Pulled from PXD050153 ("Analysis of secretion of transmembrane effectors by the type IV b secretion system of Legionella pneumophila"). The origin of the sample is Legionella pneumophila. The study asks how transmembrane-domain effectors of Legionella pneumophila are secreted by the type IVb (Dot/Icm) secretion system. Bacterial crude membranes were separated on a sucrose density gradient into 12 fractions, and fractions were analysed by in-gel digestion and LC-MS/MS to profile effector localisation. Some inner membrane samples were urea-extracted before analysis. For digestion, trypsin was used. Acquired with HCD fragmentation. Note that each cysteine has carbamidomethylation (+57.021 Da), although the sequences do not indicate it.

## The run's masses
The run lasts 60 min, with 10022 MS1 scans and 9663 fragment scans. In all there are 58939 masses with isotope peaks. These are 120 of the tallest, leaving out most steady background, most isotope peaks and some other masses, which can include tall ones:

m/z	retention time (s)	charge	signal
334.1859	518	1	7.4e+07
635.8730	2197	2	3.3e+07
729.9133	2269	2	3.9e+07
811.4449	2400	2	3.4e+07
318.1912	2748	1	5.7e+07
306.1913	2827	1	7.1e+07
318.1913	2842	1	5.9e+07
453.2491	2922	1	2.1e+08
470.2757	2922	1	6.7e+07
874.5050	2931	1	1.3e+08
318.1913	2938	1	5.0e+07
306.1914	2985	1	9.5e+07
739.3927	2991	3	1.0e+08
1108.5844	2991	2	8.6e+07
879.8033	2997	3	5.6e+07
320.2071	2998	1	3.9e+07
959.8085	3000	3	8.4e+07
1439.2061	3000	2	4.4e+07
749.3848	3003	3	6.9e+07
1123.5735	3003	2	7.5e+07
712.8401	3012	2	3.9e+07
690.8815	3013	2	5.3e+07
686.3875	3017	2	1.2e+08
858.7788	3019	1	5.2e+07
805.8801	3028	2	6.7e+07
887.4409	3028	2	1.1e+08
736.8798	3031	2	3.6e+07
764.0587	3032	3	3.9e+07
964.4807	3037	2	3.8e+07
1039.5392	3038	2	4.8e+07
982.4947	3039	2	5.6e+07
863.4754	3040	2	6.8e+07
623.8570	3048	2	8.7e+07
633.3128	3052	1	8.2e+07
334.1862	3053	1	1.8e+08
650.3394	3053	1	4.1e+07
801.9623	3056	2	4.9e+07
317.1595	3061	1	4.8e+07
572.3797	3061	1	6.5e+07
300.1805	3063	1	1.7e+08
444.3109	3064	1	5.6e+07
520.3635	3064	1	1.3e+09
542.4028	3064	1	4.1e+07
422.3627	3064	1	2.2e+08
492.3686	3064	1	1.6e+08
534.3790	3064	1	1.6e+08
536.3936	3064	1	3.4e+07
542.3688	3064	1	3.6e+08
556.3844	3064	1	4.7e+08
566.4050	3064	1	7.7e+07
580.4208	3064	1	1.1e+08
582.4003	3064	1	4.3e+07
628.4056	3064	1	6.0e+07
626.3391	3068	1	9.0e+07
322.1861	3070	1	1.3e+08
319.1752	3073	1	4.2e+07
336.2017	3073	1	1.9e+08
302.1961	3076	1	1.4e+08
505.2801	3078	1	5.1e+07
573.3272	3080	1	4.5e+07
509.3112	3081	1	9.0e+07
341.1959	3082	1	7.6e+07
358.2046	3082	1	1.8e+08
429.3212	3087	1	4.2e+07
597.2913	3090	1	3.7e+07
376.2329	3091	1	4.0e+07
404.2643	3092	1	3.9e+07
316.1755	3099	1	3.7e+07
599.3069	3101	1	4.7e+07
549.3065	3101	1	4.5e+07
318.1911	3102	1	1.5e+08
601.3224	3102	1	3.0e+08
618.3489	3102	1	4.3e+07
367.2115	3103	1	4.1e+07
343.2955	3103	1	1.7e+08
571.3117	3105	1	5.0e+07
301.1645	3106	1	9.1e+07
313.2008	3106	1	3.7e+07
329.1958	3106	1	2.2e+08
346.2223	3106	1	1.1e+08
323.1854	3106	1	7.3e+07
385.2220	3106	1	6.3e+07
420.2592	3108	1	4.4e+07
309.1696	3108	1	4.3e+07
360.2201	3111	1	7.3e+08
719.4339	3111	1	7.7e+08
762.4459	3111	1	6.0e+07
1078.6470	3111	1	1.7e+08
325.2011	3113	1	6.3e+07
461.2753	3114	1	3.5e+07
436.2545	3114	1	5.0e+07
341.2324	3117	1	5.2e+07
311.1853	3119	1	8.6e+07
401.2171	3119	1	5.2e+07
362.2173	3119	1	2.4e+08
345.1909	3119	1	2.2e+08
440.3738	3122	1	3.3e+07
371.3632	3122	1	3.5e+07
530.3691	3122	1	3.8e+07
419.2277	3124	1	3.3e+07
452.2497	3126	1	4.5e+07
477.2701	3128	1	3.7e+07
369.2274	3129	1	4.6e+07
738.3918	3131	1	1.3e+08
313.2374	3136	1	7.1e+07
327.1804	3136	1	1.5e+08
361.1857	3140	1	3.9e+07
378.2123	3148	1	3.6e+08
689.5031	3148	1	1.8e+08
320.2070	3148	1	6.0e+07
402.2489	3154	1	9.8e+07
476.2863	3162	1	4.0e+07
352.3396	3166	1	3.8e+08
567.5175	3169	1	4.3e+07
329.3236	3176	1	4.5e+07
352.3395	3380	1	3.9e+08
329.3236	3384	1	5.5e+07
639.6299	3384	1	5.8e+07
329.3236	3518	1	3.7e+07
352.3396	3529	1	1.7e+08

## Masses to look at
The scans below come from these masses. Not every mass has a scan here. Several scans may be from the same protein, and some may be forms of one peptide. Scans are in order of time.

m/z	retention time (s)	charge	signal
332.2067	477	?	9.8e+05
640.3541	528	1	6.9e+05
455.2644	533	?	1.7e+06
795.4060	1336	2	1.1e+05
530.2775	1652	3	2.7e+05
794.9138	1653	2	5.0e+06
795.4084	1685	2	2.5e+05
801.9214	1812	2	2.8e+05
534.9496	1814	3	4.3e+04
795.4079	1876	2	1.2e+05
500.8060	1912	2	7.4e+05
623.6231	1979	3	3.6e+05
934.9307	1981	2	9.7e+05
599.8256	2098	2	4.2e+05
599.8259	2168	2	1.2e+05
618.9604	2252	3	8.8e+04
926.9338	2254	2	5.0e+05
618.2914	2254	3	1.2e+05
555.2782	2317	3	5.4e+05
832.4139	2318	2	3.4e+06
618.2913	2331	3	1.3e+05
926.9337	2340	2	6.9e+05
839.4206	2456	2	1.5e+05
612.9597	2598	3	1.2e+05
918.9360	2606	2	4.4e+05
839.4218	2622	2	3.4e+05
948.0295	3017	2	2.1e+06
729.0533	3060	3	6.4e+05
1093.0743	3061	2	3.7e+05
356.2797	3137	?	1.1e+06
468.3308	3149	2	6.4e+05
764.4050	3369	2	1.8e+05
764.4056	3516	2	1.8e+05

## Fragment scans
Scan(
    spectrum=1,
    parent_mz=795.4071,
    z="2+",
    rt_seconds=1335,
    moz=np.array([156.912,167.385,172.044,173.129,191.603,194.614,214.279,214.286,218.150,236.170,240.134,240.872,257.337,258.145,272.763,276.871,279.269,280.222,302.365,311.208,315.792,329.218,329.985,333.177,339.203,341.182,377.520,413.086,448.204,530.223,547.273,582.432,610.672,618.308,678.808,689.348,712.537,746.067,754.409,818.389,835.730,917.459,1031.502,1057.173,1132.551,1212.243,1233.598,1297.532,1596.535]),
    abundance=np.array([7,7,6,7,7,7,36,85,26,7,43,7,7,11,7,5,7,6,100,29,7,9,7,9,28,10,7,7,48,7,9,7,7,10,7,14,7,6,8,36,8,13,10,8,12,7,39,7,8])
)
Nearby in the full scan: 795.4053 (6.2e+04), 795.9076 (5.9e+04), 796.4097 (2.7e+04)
Possible identities: {"VGTVTTNVEAAVN[Deamidated]DAK": "99%"}
Protein: Large ribosomal subunit protein uL1 (rplA, Q5ZYQ3)
Fragment ions: y2 = 218.150, y3 = 333.177, y4 = 448.204, y5 = 547.273, y6 = 618.308, y7 = 689.348, y8 = 818.389, y9 = 917.459, y10 = 1031.502, y11 = 1132.551, y12 = 1233.598, b3 = 258.145, b3-H2O = 240.134, b4-H2O = 339.203, b8-H2O = 754.409

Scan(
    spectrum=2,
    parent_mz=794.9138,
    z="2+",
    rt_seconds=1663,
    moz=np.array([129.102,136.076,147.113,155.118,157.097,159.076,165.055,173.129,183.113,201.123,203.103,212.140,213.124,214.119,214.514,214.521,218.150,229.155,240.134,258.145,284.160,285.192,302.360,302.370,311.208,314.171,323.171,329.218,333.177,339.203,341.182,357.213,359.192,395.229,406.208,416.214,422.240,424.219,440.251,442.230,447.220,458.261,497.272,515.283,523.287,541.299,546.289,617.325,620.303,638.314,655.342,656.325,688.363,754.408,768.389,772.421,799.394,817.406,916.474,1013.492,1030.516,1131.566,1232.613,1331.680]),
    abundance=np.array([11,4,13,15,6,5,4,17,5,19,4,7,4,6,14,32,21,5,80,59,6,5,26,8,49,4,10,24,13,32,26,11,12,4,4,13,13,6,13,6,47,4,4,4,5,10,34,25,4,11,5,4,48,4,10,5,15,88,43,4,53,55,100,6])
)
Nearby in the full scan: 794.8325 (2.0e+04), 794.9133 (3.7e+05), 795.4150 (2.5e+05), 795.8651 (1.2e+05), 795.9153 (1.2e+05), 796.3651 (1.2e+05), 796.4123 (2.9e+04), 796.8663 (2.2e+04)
Against scan 1, the neutral mass is about 0.99 Da lighter. The peaks in common include that scan's b3, y2 and y3. Moved by the same mass: scan 1's y4 to 447.220, y5 to 546.289, y6 to 617.325, y7 to 688.363, y8 to 817.406.
Possible identities: {"VGTVTTNVEAAVNDAK": "99%"}
Protein: Large ribosomal subunit protein uL1 (rplA, Q5ZYQ3)
Fragment ions: y1 = 147.113, y2 = 218.150, y3 = 333.177, y4 = 447.220, y5 = 546.289, y6 = 617.325, y7 = 688.363, y8 = 817.406, y9 = 916.474, y10 = 1030.516, y11 = 1131.566, y12 = 1232.613, y13 = 1331.680, b2 = 157.097, b3 = 258.145, b4 = 357.213, b5 = 458.261, b8 = 772.421, y2-NH3 = 201.123, y8-H2O = 799.394, y10-NH3 = 1013.492, b3-H2O = 240.134, b4-H2O = 339.203, b5-H2O = 440.251, b6-H2O = 541.299, b7-H2O = 655.342, b7-NH3 = 656.325, b8-H2O = 754.408, a2 = 129.102, a4 = 329.218, int(GT) = 159.076, int(TT) = 203.103, int(NV) = 214.119, int(GTVT) = 359.192, int(VTTN) = 416.214

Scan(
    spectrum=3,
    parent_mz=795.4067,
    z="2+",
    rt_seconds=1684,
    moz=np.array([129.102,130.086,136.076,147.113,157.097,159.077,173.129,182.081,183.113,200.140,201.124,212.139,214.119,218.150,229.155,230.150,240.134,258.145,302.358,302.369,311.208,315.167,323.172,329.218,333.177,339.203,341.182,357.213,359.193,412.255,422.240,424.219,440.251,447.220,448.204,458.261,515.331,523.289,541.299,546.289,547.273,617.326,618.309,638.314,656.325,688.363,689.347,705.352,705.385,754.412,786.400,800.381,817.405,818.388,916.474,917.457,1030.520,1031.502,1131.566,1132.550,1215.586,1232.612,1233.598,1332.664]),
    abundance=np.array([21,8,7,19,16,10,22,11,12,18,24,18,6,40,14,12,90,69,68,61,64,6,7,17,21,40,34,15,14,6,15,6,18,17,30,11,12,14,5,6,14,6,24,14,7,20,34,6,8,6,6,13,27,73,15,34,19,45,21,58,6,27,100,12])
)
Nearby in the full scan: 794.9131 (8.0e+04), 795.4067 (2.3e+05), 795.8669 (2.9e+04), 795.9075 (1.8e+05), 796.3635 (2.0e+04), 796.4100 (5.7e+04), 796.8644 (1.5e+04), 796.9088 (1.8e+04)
Same precursor as scan 1, but 6 min later. Recurring here: that scan's y5, y6, y7, y8, y9, y10, y11 and y12.
Possible identities: {"VGTVTTNVEAAVN[Deamidated]DAK": "95%"}
Protein: Large ribosomal subunit protein uL1 (rplA, Q5ZYQ3)
Fragment ions: y1 = 147.113, y2 = 218.150, y3 = 333.177, y4 = 448.204, y5 = 547.273, y6 = 618.309, y7 = 689.347, y8 = 818.388, y9 = 917.457, y10 = 1031.502, y11 = 1132.550, y12 = 1233.598, y13 = 1332.664, b2 = 157.097, b3 = 258.145, b4 = 357.213, b5 = 458.261, y1-NH3 = 130.086, y2-H2O = 200.140, y2-NH3 = 201.124, y3-H2O = 315.167, y8-H2O = 800.381, y12-H2O = 1215.586, b3-H2O = 240.134, b4-H2O = 339.203, b5-H2O = 440.251, b6-H2O = 541.299, b7-NH3 = 656.325, b8-H2O = 754.412, a2 = 129.102, a3 = 230.150, a4 = 329.218, p-H2O++ = 786.400, int(GT) = 159.077, int(NV) = 214.119, int(GTVT) = 359.193

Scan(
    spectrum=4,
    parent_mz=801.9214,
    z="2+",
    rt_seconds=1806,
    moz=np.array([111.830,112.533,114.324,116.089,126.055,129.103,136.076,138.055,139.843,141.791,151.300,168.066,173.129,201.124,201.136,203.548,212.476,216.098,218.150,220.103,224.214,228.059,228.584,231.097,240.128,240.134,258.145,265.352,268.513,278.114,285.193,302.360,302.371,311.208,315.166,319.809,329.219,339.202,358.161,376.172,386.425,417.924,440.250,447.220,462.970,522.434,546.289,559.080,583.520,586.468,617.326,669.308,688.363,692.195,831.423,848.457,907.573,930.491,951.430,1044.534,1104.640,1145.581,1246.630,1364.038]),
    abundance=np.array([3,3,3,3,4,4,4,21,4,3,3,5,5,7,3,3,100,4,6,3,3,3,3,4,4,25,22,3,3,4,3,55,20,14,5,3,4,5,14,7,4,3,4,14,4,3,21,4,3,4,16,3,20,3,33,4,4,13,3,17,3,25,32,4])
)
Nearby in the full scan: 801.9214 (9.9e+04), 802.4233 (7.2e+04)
Relative to scan 2, this peptide measures about 14.02 Da heavier. Recurring here: scan 2's b3, y2, y4, y5, y6 and y7. Shifted by that mass: that scan's y8 to 831.423, y9 to 930.491, y10 to 1044.534, y11 to 1145.581, y12 to 1246.630.
Possible identities: {"VGTVTTNVE[Methyl]AAVNDAK": "90%"}
Protein: Large ribosomal subunit protein uL1 (rplA, Q5ZYQ3)
Fragment ions: y2 = 218.150, y4 = 447.220, y5 = 546.289, y6 = 617.326, y7 = 688.363, y8 = 831.423, y9 = 930.491, y10 = 1044.534, y11 = 1145.581, y12 = 1246.630, b3 = 258.145, y2-NH3 = 201.124, y3-H2O = 315.166, b3-H2O = 240.134, b4-H2O = 339.202, b5-H2O = 440.250, a2 = 129.103, int(TN) = 216.098

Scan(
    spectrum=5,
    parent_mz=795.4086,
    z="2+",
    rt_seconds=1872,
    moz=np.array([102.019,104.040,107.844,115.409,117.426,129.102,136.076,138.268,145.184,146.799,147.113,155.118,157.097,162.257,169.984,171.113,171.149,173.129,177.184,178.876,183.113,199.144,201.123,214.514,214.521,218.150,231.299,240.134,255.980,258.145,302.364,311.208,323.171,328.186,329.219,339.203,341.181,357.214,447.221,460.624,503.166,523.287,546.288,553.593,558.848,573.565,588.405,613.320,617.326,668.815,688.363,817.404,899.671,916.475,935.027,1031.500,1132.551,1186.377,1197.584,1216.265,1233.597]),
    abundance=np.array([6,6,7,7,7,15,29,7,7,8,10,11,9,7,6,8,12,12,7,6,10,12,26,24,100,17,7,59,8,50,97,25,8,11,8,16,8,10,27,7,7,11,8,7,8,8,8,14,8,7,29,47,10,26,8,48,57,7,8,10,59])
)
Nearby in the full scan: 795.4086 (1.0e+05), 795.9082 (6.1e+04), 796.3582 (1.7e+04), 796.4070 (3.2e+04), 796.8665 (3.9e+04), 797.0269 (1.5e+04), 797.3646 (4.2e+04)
Same precursor as scan 1, but 9 min later. A modification may sit on another residue here, which would move the fragments between the two sites. Recurring here: scan 1's b3, y2, y10, y11 and y12.
Possible identities: {"VGTVTTN[Deamidated]VEAAVNDAK": "99%"}
Protein: Large ribosomal subunit protein uL1 (rplA, Q5ZYQ3)
Fragment ions: y1 = 147.113, y2 = 218.150, y4 = 447.221, y5 = 546.288, y6 = 617.326, y7 = 688.363, y8 = 817.404, y9 = 916.475, y10 = 1031.500, y11 = 1132.551, y12 = 1233.597, b2 = 157.097, b3 = 258.145, b4 = 357.214, y2-NH3 = 201.123, b3-H2O = 240.134, b4-H2O = 339.203, a2 = 129.102, a4 = 329.219, int(AV) = 171.113

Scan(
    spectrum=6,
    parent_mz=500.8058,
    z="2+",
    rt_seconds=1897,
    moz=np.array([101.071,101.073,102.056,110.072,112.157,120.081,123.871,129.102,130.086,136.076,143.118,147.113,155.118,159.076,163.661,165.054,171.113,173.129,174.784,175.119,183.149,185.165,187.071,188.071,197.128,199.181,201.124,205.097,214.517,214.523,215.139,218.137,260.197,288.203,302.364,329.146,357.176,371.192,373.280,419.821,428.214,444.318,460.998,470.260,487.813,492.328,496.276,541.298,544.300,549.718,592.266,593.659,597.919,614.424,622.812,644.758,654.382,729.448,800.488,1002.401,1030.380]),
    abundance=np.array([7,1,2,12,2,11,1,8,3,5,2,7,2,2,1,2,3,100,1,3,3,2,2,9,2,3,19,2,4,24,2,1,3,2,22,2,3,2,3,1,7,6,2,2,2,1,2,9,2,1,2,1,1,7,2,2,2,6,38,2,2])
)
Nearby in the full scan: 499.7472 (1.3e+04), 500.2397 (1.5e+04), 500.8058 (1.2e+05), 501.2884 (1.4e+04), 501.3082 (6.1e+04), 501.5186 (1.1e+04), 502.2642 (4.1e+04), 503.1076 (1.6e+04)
Possible identities: {"TVADAVAILK": "99%"}
Protein: Large ribosomal subunit protein uL1 (rplA, Q5ZYQ3)
Fragment ions: y1 = 147.113, y2 = 260.197, y3 = 373.280, y4 = 444.318, y6 = 614.424, y7 = 729.448, y8 = 800.488, b2 = 201.124, y1-H2O = 129.102, y1-NH3 = 130.086, a2 = 173.129, int(VA-CO) = 143.118, int(AD-CO) = 159.076, int(VA) = 171.113, int(AD) = 187.071, int(VADA) = 357.176

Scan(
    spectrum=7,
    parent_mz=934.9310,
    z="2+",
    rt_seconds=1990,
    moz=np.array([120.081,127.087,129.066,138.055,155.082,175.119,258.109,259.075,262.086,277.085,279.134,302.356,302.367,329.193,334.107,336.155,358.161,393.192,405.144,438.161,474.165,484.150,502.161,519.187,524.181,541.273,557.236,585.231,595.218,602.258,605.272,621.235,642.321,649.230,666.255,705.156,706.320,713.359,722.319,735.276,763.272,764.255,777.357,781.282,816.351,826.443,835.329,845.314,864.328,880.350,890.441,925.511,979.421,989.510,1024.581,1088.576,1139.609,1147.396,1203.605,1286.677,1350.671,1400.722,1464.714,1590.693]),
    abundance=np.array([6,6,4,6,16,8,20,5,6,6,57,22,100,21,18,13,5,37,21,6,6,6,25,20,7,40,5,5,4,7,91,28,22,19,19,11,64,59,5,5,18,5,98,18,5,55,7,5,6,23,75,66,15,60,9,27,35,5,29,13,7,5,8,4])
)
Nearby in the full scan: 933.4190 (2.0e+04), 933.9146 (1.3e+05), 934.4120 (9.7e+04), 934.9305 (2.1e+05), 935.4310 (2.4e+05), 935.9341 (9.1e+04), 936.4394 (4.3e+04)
Possible identities: {"AGEM[Oxidation]NFDVVIATPDAM[Oxidation]R": "99%"}
Protein: Large ribosomal subunit protein uL1 (rplA, Q5ZYQ3)
Fragment ions: y1 = 175.119, y3 = 393.192, y5 = 605.272, y6 = 706.320, y7 = 777.357, y8 = 890.441, y9 = 989.510, y10 = 1088.576, y11 = 1203.605, y12 = 1350.671, y13 = 1464.714, b2 = 129.066, b3 = 258.109, b4 = 405.144, b5 = 519.187, b6 = 666.255, b7 = 781.282, b8 = 880.350, b9 = 979.421, y3-CH4SO = 329.193, y5-CH4SO = 541.273, y6-CH4SO = 642.321, y7-CH4SO = 713.359, y8-CH4SO = 826.443, y9-CH4SO = 925.511, y10-CH4SO = 1024.581, y11-CH4SO = 1139.609, y12-CH4SO = 1286.677, y13-CH4SO = 1400.722, b5-NH3 = 502.161, b6-CH4SO = 602.258, b6-NH3 = 649.230, b7-H2O = 763.272, b7-NH3 = 764.255, b8-CH4SO = 816.351, int(EM[Oxidation]-H2O) = 259.075, int(M[Oxidation]N) = 262.086, int(EM[Oxidation]) = 277.085, int(GEM[Oxidation]) = 334.107, int(M[Oxidation]NFD) = 524.181, Imm-F = 120.081

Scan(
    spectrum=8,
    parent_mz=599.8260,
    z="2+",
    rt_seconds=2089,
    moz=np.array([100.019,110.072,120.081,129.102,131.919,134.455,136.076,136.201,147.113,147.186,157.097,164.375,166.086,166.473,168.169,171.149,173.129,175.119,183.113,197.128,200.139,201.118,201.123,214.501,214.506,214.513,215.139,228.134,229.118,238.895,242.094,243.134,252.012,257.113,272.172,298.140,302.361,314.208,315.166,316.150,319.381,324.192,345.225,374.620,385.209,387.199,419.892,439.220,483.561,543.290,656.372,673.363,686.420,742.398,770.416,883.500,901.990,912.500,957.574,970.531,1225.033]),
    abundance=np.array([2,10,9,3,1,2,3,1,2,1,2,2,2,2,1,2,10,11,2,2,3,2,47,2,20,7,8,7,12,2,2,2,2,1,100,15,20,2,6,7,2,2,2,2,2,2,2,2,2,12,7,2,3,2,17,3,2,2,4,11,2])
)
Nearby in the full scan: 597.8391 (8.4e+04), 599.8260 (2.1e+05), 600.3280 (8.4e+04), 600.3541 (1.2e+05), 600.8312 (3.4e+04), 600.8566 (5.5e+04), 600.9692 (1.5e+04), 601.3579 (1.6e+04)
Possible identities: {"DISINLGVDPR": "99%"}
Protein: Large ribosomal subunit protein uL1 (rplA, Q5ZYQ3)
Fragment ions: y1 = 175.119, y2 = 272.172, y3 = 387.199, y5 = 543.290, y7 = 770.416, y8 = 883.500, y9 = 970.531, b2 = 229.118, b3 = 316.150, b3-H2O = 298.140, a2 = 201.123, int(GV-CO) = 129.102, int(GV) = 157.097, int(IN-CO) = 200.139, int(IN) = 228.134, int(ISI) = 314.208, int(SIN) = 315.166, int(LGVD) = 385.209

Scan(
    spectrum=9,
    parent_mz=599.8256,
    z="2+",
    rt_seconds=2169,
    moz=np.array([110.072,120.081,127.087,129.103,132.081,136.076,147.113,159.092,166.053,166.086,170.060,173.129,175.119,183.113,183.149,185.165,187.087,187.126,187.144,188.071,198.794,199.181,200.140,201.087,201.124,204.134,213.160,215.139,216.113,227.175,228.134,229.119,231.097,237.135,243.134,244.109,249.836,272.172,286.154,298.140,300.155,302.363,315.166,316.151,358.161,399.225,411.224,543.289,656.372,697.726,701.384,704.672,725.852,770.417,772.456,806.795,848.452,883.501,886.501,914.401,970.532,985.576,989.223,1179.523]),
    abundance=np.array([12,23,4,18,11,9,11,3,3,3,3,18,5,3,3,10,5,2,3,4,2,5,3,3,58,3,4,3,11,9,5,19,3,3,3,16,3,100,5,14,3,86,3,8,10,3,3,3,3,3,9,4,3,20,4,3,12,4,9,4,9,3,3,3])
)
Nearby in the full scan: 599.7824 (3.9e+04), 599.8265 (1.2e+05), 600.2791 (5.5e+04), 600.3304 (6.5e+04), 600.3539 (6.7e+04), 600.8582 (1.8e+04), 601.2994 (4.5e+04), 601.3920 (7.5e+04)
Same precursor as scan 8. Shared peaks include that scan's b2, b3, y1, y2, y5, y7, y8 and y9.
Possible identities: {"DISINLGVDPR": "99%"}
Protein: Large ribosomal subunit protein uL1 (rplA, Q5ZYQ3)
Fragment ions: y1 = 175.119, y2 = 272.172, y5 = 543.289, y7 = 770.417, y8 = 883.501, y9 = 970.532, b2 = 229.119, b3 = 316.151, b3-H2O = 298.140, b4-H2O = 411.224, a2 = 201.124, int(SIN) = 315.166

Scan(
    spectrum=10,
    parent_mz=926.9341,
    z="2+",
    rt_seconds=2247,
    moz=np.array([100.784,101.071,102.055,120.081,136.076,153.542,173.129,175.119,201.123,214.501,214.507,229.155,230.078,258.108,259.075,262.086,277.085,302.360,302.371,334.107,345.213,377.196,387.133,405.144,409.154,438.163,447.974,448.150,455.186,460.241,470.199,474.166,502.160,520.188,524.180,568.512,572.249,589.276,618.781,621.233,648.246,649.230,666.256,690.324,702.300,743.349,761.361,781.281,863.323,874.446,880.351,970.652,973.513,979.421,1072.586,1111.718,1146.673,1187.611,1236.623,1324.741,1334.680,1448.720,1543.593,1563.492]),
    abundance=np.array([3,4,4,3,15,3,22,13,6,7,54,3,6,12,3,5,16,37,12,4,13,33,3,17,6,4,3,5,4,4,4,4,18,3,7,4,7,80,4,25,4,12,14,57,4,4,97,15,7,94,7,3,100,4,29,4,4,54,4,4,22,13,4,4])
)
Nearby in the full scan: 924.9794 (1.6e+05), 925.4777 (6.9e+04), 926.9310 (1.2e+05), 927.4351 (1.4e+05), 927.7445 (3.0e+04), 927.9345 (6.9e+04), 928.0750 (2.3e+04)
Compared with scan 7, the neutral mass is about 15.99 Da lighter. Recurring here: that scan's b3, b4, b6, b7, b8, b9 and y1. Shifted by that mass: scan 7's y3 to 377.196, y5 to 589.276, y6 to 690.324, y7 to 761.361, y8 to 874.446.
Possible identities: {"AGEM[Oxidation]NFDVVIATPDAMR": "99%"}
Protein: Large ribosomal subunit protein uL1 (rplA, Q5ZYQ3)
Fragment ions: y1 = 175.119, y3 = 377.196, y5 = 589.276, y6 = 690.324, y7 = 761.361, y8 = 874.446, y9 = 973.513, y10 = 1072.586, y11 = 1187.611, y12 = 1334.680, y13 = 1448.720, b3 = 258.108, b4 = 405.144, b6 = 666.256, b7 = 781.281, b8 = 880.351, b9 = 979.421, y5-NH3 = 572.249, y7-H2O = 743.349, b4-H2O = 387.133, b5-CH4SO = 455.186, b5-NH3 = 502.160, b6-H2O = 648.246, b6-NH3 = 649.230, b8-NH3 = 863.323, a2 = 101.071, int(EM[Oxidation]-H2O) = 259.075, int(M[Oxidation]N) = 262.086, int(EM[Oxidation]) = 277.085, int(GEM[Oxidation]) = 334.107, int(M[Oxidation]NF) = 409.154, int(GEM[Oxidation]N) = 448.150, int(M[Oxidation]NFD) = 524.180, Imm-E = 102.055, Imm-F = 120.081

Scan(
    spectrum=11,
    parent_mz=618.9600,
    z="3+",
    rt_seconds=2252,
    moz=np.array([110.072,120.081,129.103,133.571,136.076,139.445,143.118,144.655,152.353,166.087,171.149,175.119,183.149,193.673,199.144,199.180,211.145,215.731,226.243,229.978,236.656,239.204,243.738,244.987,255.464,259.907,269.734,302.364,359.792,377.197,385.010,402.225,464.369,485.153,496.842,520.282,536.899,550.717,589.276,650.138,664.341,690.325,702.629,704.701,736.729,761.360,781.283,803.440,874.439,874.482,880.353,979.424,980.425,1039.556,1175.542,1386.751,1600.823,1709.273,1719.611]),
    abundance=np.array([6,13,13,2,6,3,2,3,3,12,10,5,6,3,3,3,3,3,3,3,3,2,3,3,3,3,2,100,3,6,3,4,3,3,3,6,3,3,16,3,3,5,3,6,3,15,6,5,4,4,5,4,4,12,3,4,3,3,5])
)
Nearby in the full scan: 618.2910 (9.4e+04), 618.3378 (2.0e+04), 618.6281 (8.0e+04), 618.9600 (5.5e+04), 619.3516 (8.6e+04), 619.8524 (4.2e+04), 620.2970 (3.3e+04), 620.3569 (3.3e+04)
Possible identities: {"AGEM[Oxidation]NFDVVIATPDAMR at M+2": "99%"}
Protein: Large ribosomal subunit protein uL1 (rplA, Q5ZYQ3)
Fragment ions: y1 = 175.119, y3 = 377.197, y5 = 589.276, y6 = 690.325, y7 = 761.360, y8 = 874.439, b7 = 781.283, b8 = 880.353, b9 = 979.424, Imm-F = 120.081, b9 isotope = 980.425

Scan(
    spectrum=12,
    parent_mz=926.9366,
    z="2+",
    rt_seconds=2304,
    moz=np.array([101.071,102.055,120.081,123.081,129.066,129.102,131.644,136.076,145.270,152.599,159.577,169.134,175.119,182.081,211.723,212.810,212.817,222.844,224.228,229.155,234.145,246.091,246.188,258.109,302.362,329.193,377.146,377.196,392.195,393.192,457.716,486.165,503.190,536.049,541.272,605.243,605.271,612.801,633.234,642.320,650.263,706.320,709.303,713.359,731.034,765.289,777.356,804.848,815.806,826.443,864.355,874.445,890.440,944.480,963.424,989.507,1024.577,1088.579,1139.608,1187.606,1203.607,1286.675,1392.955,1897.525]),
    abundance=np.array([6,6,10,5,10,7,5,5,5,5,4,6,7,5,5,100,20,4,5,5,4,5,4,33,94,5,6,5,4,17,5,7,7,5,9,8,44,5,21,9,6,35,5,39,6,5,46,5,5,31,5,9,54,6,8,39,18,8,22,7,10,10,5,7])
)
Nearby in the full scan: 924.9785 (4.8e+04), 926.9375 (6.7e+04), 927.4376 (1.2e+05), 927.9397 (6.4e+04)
Against scan 7, the neutral mass is about 15.99 Da lighter. Shared peaks include that scan's y3, y5, y6, y7, y8, y9, y10 and y11. Moved by the same mass: that scan's b5 to 503.190, b6 to 650.263, b7 to 765.289, b8 to 864.355, b9 to 963.424.
Possible identities: {"AGEMNFDVVIATPDAM[Oxidation]R": "99%"}
Protein: Large ribosomal subunit protein uL1 (rplA, Q5ZYQ3)
Fragment ions: y1 = 175.119, y3 = 393.192, y5 = 605.271, y6 = 706.320, y7 = 777.356, y8 = 890.440, y9 = 989.507, y10 = 1088.579, y11 = 1203.607, b2 = 129.066, b3 = 258.109, b5 = 503.190, b6 = 650.263, b7 = 765.289, b8 = 864.355, b9 = 963.424, y3-CH4SO = 329.193, y5-CH4SO = 541.272, y6-CH4SO = 642.320, y7-CH4SO = 713.359, y8-CH4SO = 826.443, y10-CH4SO = 1024.577, y11-CH4SO = 1139.608, y12-CH4SO = 1286.675, b5-NH3 = 486.165, b6-NH3 = 633.234, a2 = 101.071, int(MN) = 246.091, int(NFD) = 377.146, Imm-E = 102.055, Imm-F = 120.081

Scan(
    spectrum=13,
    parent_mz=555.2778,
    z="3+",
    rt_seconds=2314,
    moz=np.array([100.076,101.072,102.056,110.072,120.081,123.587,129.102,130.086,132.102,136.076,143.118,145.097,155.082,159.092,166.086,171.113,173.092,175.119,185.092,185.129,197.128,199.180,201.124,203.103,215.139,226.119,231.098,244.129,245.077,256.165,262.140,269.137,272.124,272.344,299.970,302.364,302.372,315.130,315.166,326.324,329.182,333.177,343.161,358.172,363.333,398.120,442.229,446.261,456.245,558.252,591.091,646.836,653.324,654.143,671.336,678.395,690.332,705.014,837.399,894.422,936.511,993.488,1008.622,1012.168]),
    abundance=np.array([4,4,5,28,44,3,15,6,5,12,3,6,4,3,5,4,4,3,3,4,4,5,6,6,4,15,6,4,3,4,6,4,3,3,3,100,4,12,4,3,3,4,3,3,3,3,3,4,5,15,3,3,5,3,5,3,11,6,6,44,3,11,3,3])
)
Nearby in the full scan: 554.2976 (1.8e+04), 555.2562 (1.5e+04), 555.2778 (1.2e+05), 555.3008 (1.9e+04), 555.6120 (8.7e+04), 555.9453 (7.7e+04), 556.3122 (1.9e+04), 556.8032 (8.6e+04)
Possible identities: {"ATAAGADIVGFEDLADK": "99%"}
Protein: Large ribosomal subunit protein uL1 (rplA, Q5ZYQ3)
Fragment ions: y2 = 262.140, y3 = 333.177, y4 = 446.261, y6 = 690.332, y7 = 837.399, y8 = 894.422, y9 = 993.488, b2 = 173.092, b3 = 244.129, b4 = 315.166, b7 = 558.252, b8 = 671.336, y1-H2O = 129.102, y1-NH3 = 130.086, b2-H2O = 155.082, b3-H2O = 226.119, b8-H2O = 653.324, a2 = 145.097, int(AGAD) = 315.130, Imm-E = 102.056, Imm-F = 120.081

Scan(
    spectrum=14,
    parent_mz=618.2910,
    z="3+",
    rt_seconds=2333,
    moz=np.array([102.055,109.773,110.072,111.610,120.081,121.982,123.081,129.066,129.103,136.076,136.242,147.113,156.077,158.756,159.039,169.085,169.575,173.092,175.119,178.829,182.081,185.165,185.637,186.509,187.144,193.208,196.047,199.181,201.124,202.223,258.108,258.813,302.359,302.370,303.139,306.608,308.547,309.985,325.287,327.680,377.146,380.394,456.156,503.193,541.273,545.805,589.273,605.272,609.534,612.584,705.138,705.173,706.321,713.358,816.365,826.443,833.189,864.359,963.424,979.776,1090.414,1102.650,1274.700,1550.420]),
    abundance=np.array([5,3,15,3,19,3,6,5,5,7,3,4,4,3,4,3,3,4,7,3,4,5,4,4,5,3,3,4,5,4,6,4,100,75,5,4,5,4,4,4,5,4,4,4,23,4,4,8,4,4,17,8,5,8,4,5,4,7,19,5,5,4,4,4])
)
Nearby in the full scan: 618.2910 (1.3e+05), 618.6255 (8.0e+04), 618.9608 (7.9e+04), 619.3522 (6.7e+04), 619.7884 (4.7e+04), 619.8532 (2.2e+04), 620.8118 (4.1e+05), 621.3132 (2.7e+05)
The same neutral mass as scan 12, in a different charge state and at about the same time. The peaks in common include that scan's b2, b3, b5, b8, b9, y1, y5 and y6.
Possible identities: {"AGEMNFDVVIATPDAM[Oxidation]R": "99%"}
Protein: Large ribosomal subunit protein uL1 (rplA, Q5ZYQ3)
Fragment ions: y1 = 175.119, y5 = 605.272, y5++ = 303.139, y6 = 706.321, b2 = 129.066, b3 = 258.108, b5 = 503.193, b8 = 864.359, b9 = 963.424, y5-CH4SO = 541.273, y7-CH4SO = 713.358, y8-CH4SO = 826.443, Imm-E = 102.055, Imm-F = 120.081

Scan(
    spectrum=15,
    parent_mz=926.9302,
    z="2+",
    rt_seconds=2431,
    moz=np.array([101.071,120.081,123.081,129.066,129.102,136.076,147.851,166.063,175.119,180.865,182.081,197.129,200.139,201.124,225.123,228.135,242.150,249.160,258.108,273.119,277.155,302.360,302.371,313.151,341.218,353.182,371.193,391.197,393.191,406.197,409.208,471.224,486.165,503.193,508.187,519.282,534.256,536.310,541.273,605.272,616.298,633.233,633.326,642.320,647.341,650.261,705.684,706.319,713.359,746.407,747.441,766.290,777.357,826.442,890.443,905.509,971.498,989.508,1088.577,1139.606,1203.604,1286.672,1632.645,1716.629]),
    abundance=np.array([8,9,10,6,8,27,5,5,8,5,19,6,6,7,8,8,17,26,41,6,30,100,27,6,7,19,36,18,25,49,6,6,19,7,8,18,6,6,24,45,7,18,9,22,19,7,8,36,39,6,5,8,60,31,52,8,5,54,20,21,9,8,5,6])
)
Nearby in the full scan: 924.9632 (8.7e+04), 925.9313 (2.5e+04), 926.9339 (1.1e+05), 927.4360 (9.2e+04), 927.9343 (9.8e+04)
The same neutral mass as scan 14, at another charge, but 2 min later. The peaks in common include that scan's b2, b3, b5, y1, y5 and y6.
Possible identities: {"AGEMNFDVVIATPDAM[Oxidation]R": "99%"}
Protein: Large ribosomal subunit protein uL1 (rplA, Q5ZYQ3)
Fragment ions: y1 = 175.119, y3 = 393.191, y5 = 605.272, y6 = 706.319, y7 = 777.357, y8 = 890.443, y9 = 989.508, y10 = 1088.577, y11 = 1203.604, b2 = 129.066, b3 = 258.108, b5 = 503.193, b6 = 650.261, y5-CH4SO = 541.273, y6-CH4SO = 642.320, y7-CH4SO = 713.359, y8-CH4SO = 826.442, y9-H2O = 971.498, y11-CH4SO = 1139.606, y12-CH4SO = 1286.672, b5-NH3 = 486.165, b6-NH3 = 633.233, a2 = 101.071, int(MNFD) = 508.187, Imm-F = 120.081

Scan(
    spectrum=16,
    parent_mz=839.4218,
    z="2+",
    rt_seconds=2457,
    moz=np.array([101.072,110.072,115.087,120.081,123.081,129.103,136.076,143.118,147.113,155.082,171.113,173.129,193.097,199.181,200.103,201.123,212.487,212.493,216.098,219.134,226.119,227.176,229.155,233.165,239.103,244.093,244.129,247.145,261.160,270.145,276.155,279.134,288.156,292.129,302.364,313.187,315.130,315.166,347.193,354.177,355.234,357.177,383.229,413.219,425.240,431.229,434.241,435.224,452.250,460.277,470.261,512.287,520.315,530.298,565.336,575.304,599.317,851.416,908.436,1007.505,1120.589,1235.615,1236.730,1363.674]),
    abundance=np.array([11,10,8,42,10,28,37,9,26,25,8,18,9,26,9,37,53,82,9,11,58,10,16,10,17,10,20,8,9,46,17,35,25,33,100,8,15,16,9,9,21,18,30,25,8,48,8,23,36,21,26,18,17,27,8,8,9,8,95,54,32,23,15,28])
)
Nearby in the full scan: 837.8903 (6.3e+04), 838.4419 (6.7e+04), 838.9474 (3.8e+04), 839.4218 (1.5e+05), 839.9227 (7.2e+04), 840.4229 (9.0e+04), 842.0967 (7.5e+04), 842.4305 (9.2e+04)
Possible identities: not identified

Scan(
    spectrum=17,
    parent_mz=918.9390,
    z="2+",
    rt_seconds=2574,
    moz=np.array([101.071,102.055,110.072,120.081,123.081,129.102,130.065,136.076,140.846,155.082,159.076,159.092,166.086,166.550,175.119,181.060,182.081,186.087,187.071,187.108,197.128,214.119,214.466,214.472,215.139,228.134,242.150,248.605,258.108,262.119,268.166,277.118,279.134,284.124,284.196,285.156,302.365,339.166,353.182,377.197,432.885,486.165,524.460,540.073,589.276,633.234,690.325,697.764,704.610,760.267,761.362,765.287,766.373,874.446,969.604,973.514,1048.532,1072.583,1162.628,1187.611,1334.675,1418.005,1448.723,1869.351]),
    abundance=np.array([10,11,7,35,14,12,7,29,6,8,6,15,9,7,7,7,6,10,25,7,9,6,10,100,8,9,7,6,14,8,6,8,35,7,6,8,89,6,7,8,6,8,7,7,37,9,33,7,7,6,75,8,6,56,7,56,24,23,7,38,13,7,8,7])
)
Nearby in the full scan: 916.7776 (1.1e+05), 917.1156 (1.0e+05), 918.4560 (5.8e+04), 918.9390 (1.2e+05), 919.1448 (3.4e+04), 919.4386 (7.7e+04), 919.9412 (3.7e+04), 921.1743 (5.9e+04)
Compared with scan 15, the neutral mass is about 15.98 Da lighter. Recurring here: that scan's b3 and y1. Moved by the same mass: scan 15's y5 to 589.276, y6 to 690.325, y7 to 761.362, y8 to 874.446, y9 to 973.514.
Possible identities: {"AGEMNFDVVIATPDAMR": "99%"}
Protein: Large ribosomal subunit protein uL1 (rplA, Q5ZYQ3)
Fragment ions: y1 = 175.119, y3 = 377.197, y5 = 589.276, y6 = 690.325, y7 = 761.362, y8 = 874.446, y9 = 973.514, y10 = 1072.583, y11 = 1187.611, y12 = 1334.675, y13 = 1448.723, b3 = 258.108, b7 = 765.287, b5-NH3 = 486.165, b6-NH3 = 633.234, a2 = 101.071, int(GE-CO) = 159.076, int(GE) = 187.071, int(NF) = 262.119, int(PDA) = 284.124, int(VIA) = 284.196, Imm-E = 102.055, Imm-F = 120.081

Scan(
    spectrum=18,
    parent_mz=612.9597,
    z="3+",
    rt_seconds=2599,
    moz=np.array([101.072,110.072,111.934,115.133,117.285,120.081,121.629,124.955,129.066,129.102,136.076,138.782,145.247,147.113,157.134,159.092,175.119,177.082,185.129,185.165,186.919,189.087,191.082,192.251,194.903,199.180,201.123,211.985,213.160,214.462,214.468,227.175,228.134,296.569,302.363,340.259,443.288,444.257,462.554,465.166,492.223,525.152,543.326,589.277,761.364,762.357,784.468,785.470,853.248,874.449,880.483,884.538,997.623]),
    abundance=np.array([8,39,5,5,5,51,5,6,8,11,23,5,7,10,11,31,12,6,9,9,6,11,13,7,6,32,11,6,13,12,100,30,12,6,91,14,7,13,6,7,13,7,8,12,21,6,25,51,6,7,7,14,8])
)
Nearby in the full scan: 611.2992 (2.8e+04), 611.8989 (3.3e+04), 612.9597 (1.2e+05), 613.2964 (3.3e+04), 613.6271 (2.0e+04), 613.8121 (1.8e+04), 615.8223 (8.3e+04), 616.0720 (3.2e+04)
The same neutral mass as scan 17, at another charge and at about the same time. Recurring here: that scan's y1, y5, y7 and y8.
Possible identities: {"AGEMNFDVVIATPDAMR": "90%"}
Protein: Large ribosomal subunit protein uL1 (rplA, Q5ZYQ3)
Fragment ions: y1 = 175.119, y4 = 492.223, y5 = 589.277, y7 = 761.364, y8 = 874.449, b2 = 129.066, a2 = 101.072, Imm-F = 120.081

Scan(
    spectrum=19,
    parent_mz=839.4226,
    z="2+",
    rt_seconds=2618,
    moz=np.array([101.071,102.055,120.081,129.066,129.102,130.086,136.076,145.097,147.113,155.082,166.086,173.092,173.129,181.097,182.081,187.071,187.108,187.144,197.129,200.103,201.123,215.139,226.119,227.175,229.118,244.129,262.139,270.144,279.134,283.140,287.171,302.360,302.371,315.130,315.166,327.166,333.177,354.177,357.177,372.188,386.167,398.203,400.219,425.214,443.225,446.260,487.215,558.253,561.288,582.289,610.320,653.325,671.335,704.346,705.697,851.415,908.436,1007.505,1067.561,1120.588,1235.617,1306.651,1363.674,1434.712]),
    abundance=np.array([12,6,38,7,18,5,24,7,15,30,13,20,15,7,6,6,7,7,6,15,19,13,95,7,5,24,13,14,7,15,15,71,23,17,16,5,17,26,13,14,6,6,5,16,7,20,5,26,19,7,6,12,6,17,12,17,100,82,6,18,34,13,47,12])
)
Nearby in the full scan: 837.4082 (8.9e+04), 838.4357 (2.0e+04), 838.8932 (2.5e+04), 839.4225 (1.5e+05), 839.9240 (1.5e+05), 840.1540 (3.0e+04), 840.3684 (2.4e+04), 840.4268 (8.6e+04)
Against scan 13, this peptide measures about 14.02 Da heavier. Recurring here: that scan's b2, b3, b4, b7, b8, y2, y3 and y4. Shifted by that mass: that scan's y6 to 704.346, y7 to 851.415, y8 to 908.436, y9 to 1007.505.
Possible identities: {"ATAAGADIVGFE[Methyl]DLADK": "90%"}
Protein: Large ribosomal subunit protein uL1 (rplA, Q5ZYQ3)
Fragment ions: y1 = 147.113, y2 = 262.139, y3 = 333.177, y4 = 446.260, y5 = 561.288, y6 = 704.346, y7 = 851.415, y8 = 908.436, y9 = 1007.505, y10 = 1120.588, y11 = 1235.617, y12 = 1306.651, y13 = 1363.674, y14 = 1434.712, b2 = 173.092, b3 = 244.129, b4 = 315.166, b5 = 372.188, b6 = 443.225, b7 = 558.253, b8 = 671.335, y1-H2O = 129.102, y1-NH3 = 130.086, b2-H2O = 155.082, b3-H2O = 226.119, b5-H2O = 354.177, b6-H2O = 425.214, b8-H2O = 653.325, a2 = 145.097, a4 = 287.171, int(AG-CO) = 101.071, int(AG) = 129.066, int(AD) = 187.071, int(AAG) = 200.103, int(DI-CO) = 201.123, int(DI) = 229.118, int(AGAD) = 315.130, int(GADI) = 357.177, Imm-F = 120.081

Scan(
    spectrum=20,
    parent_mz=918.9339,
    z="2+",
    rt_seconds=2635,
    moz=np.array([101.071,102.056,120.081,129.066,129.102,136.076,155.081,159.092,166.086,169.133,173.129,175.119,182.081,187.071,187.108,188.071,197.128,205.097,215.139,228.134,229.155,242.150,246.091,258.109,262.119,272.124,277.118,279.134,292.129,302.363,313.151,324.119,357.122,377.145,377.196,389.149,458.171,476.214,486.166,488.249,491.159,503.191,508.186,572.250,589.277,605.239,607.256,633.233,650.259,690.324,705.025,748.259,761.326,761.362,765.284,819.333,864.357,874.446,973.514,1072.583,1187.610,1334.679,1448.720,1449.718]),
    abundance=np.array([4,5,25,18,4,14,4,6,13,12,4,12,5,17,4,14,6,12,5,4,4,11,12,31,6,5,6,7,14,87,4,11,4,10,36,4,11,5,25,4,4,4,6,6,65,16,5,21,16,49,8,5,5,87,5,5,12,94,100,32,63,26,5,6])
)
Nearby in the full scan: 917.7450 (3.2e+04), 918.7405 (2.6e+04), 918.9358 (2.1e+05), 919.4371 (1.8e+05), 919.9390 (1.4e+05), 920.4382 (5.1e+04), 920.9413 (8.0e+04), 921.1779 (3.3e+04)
Same neutral mass as scan 18, in a different charge state. The peaks in common include that scan's b2, y1, y5, y7 and y8.
Possible identities: {"AGEMNFDVVIATPDAMR": "99%"}
Protein: Large ribosomal subunit protein uL1 (rplA, Q5ZYQ3)
Fragment ions: y1 = 175.119, y3 = 377.196, y5 = 589.277, y6 = 690.324, y7 = 761.362, y8 = 874.446, y9 = 973.514, y10 = 1072.583, y11 = 1187.610, y12 = 1334.679, y13 = 1448.720, b2 = 129.066, b3 = 258.109, b4 = 389.149, b5 = 503.191, b6 = 650.259, b7 = 765.284, b8 = 864.357, y5-NH3 = 572.250, b5-NH3 = 486.166, b6-NH3 = 633.233, b7-NH3 = 748.259, a2 = 101.071, int(GE) = 187.071, int(MN) = 246.091, int(NF) = 262.119, int(NFD) = 377.145, int(NFDV) = 476.214, int(MNFD) = 508.186, Imm-E = 102.056, Imm-F = 120.081, y13 isotope = 1449.718

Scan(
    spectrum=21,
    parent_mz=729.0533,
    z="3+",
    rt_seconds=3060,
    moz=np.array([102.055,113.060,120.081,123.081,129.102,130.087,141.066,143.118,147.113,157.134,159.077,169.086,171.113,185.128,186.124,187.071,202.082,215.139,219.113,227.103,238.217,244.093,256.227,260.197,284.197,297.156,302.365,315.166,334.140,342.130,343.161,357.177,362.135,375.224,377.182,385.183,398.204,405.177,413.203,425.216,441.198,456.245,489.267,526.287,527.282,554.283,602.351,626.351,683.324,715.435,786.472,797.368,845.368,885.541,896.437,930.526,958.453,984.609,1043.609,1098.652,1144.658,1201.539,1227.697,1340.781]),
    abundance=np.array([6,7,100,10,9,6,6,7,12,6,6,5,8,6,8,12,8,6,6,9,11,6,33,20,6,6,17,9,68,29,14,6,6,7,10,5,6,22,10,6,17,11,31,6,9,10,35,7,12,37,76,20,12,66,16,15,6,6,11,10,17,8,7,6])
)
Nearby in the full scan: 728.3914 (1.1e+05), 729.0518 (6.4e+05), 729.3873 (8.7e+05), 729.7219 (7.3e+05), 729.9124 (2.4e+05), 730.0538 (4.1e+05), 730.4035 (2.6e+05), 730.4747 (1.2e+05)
Possible identities: {"ADFAPEDVLENVVALINDLK": "99%"}
Protein: Large ribosomal subunit protein uL1 (rplA, Q5ZYQ3)
Fragment ions: y1 = 147.113, y2 = 260.197, y3 = 375.224, y4 = 489.267, y5 = 602.351, y6 = 715.435, y7 = 786.472, y8 = 885.541, y9 = 984.609, y10 = 1098.652, y11 = 1227.697, y12 = 1340.781, b2 = 187.071, b3 = 334.140, b4 = 405.177, b8 = 845.368, b9 = 958.453, b11 = 1201.539, y1-H2O = 129.102, y1-NH3 = 130.087, a2 = 159.077, a4 = 377.182, int(VA-CO) = 143.118, int(AL-CO) = 157.134, int(VA) = 171.113, int(AL) = 185.128, int(FA) = 219.113, int(PE) = 227.103, int(EN) = 244.093, int(VAL) = 284.197, int(PED) = 342.130, int(ENV) = 343.161, int(LEN) = 357.177, int(PEDV) = 441.198, int(VLEN) = 456.245, int(PEDVL) = 554.283, int(PEDVLE) = 683.324, Imm-E = 102.055, Imm-F = 120.081

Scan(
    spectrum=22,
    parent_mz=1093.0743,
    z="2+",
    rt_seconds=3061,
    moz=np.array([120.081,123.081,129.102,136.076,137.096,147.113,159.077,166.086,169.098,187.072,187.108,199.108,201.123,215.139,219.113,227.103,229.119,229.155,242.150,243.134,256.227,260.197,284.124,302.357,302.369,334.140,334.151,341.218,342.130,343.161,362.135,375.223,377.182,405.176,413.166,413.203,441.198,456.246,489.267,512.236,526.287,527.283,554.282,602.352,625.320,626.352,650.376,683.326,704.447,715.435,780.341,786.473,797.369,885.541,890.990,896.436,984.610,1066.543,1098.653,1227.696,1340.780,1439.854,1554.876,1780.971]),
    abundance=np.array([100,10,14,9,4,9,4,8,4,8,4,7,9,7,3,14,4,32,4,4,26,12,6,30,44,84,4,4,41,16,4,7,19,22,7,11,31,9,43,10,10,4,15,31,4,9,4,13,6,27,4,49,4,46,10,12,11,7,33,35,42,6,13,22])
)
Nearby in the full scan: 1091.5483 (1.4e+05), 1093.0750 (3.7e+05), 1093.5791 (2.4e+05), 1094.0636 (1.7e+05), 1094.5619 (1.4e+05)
Same neutral mass as scan 21, at another charge and at about the same time. Shared peaks include that scan's y5, y6, y7, y8, y9, y10, y11 and y12.
Possible identities: {"ADFAPEDVLENVVALINDLK": "99%"}
Protein: Large ribosomal subunit protein uL1 (rplA, Q5ZYQ3)
Fragment ions: y1 = 147.113, y2 = 260.197, y3 = 375.223, y4 = 489.267, y5 = 602.352, y6 = 715.435, y7 = 786.473, y8 = 885.541, y9 = 984.610, y10 = 1098.653, y11 = 1227.696, y12 = 1340.780, y13 = 1439.854, y14 = 1554.876, y16 = 1780.971, y16++ = 890.990, b2 = 187.072, b3 = 334.140, b4 = 405.176, y1-H2O = 129.102, a2 = 159.077, a4 = 377.182, int(AP) = 169.098, int(PE-CO) = 199.108, int(DL-CO) = 201.123, int(LE-CO) = 215.139, int(FA) = 219.113, int(PE) = 227.103, int(DL) = 229.119, int(LE) = 243.134, int(LIN) = 341.218, int(PED) = 342.130, int(ENV) = 343.161, int(APED) = 413.166, int(PEDV) = 441.198, int(VLEN) = 456.246, int(PEDVL) = 554.282, int(PEDVLE) = 683.326, Imm-F = 120.081

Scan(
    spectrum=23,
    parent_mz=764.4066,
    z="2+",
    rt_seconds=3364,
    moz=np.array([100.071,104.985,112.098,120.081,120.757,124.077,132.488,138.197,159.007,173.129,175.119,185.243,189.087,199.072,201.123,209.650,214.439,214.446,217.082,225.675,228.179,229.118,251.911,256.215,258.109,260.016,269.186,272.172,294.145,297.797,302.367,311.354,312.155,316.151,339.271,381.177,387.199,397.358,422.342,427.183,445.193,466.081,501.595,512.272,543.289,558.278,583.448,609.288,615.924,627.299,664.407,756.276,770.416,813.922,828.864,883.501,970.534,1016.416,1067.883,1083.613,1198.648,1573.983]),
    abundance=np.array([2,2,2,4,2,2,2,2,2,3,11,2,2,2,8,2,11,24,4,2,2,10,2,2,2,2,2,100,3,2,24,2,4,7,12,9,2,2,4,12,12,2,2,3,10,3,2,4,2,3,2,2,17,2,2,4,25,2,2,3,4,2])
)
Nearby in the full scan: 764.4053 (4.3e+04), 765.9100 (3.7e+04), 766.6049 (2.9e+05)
Compared with scan 8, this peptide measures about 329.16 Da heavier. The peaks in common include that scan's y1, y2, y3, y5, y7, y8 and y9. Shifted by that mass: that scan's b2 to 558.278 (b5 here).
Possible identities: {"ESLDISINLGVDPR": "99%"}
Protein: Large ribosomal subunit protein uL1 (rplA, Q5ZYQ3)
Fragment ions: y1 = 175.119, y2 = 272.172, y3 = 387.199, y5 = 543.289, y7 = 770.416, y8 = 883.501, y9 = 970.534, y10 = 1083.613, y11 = 1198.648, b2 = 217.082, b4 = 445.193, b5 = 558.278, b2-H2O = 199.072, b3-H2O = 312.155, b4-H2O = 427.183, b6-H2O = 627.299, a2 = 189.087, int(SL-CO) = 173.129, int(SL) = 201.123, int(LD) = 229.118, int(SLD) = 316.151

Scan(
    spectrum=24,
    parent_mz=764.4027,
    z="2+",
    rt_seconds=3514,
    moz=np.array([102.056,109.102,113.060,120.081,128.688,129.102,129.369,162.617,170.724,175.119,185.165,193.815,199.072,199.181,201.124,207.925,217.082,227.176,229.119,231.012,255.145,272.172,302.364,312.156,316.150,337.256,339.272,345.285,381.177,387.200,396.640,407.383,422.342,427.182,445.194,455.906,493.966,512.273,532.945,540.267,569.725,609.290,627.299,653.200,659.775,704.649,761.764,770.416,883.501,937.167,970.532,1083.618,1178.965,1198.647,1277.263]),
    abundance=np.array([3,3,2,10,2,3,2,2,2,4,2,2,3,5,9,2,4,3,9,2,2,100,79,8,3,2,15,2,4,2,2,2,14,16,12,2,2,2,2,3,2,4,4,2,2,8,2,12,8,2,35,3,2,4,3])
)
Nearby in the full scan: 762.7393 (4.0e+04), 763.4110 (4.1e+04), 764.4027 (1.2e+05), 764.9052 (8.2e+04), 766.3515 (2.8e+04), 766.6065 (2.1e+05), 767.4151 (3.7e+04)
The same precursor as scan 23, but 3 min later. The peaks in common include scan 23's y1, y2, y3, y7, y8, y9, y10 and y11.
Possible identities: {"ESLDISINLGVDPR": "99%"}
Protein: Large ribosomal subunit protein uL1 (rplA, Q5ZYQ3)
Fragment ions: y1 = 175.119, y2 = 272.172, y3 = 387.200, y7 = 770.416, y8 = 883.501, y9 = 970.532, y10 = 1083.618, y11 = 1198.647, b2 = 217.082, b4 = 445.194, y2-NH3 = 255.145, b2-H2O = 199.072, b3-H2O = 312.156, b4-H2O = 427.182, b5-H2O = 540.267, b6-H2O = 627.299, a1 = 102.056, int(SL) = 201.124, int(LD) = 229.119, int(SLD) = 316.150

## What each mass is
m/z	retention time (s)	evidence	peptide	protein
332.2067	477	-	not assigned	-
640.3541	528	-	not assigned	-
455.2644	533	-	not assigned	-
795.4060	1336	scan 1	VGTVTTNVEAAVN[Deamidated]DAK	rplA
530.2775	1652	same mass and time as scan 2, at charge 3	VGTVTTNVEAAVNDAK	rplA
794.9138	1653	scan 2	VGTVTTNVEAAVNDAK	rplA
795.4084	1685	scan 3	VGTVTTNVEAAVN[Deamidated]DAK	rplA
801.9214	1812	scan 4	VGTVTTNVE[Methyl]AAVNDAK	rplA
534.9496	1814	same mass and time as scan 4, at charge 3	VGTVTTNVE[Methyl]AAVNDAK	rplA
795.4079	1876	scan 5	VGTVTTN[Deamidated]VEAAVNDAK	rplA
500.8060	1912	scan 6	TVADAVAILK	rplA
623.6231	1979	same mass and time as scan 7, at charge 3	AGEM[Oxidation]NFDVVIATPDAM[Oxidation]R	rplA
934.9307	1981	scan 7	AGEM[Oxidation]NFDVVIATPDAM[Oxidation]R	rplA
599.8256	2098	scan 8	DISINLGVDPR	rplA
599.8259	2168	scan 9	DISINLGVDPR	rplA
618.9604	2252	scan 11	AGEM[Oxidation]NFDVVIATPDAMR at M+2	rplA
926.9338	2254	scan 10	AGEM[Oxidation]NFDVVIATPDAMR	rplA
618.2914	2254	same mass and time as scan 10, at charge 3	AGEM[Oxidation]NFDVVIATPDAMR	rplA
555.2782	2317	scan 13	ATAAGADIVGFEDLADK	rplA
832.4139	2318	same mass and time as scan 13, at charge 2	ATAAGADIVGFEDLADK	rplA
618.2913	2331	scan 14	AGEMNFDVVIATPDAM[Oxidation]R	rplA
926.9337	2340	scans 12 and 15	AGEMNFDVVIATPDAM[Oxidation]R	rplA
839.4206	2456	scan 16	not assigned	-
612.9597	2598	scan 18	AGEMNFDVVIATPDAMR	rplA
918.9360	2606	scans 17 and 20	AGEMNFDVVIATPDAMR	rplA
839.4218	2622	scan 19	ATAAGADIVGFE[Methyl]DLADK	rplA
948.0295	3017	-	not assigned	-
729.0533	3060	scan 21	ADFAPEDVLENVVALINDLK	rplA
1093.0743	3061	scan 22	ADFAPEDVLENVVALINDLK	rplA
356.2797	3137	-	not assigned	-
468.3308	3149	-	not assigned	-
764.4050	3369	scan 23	ESLDISINLGVDPR	rplA
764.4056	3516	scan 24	ESLDISINLGVDPR	rplA

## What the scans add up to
- Scans 1, 2, 3, 4, 5, 6, 7, 8, 9, 10, 11, 12, 13, 14, 15, 17, 18, 19, 20, 21, 22, 23 and 24: 7 peptides of Large ribosomal subunit protein uL1 (rplA, Q5ZYQ3). These scans cover residues 22-31, 40-53, 87-103, 106-122, 142-157 and 178-197 of its 231 residues.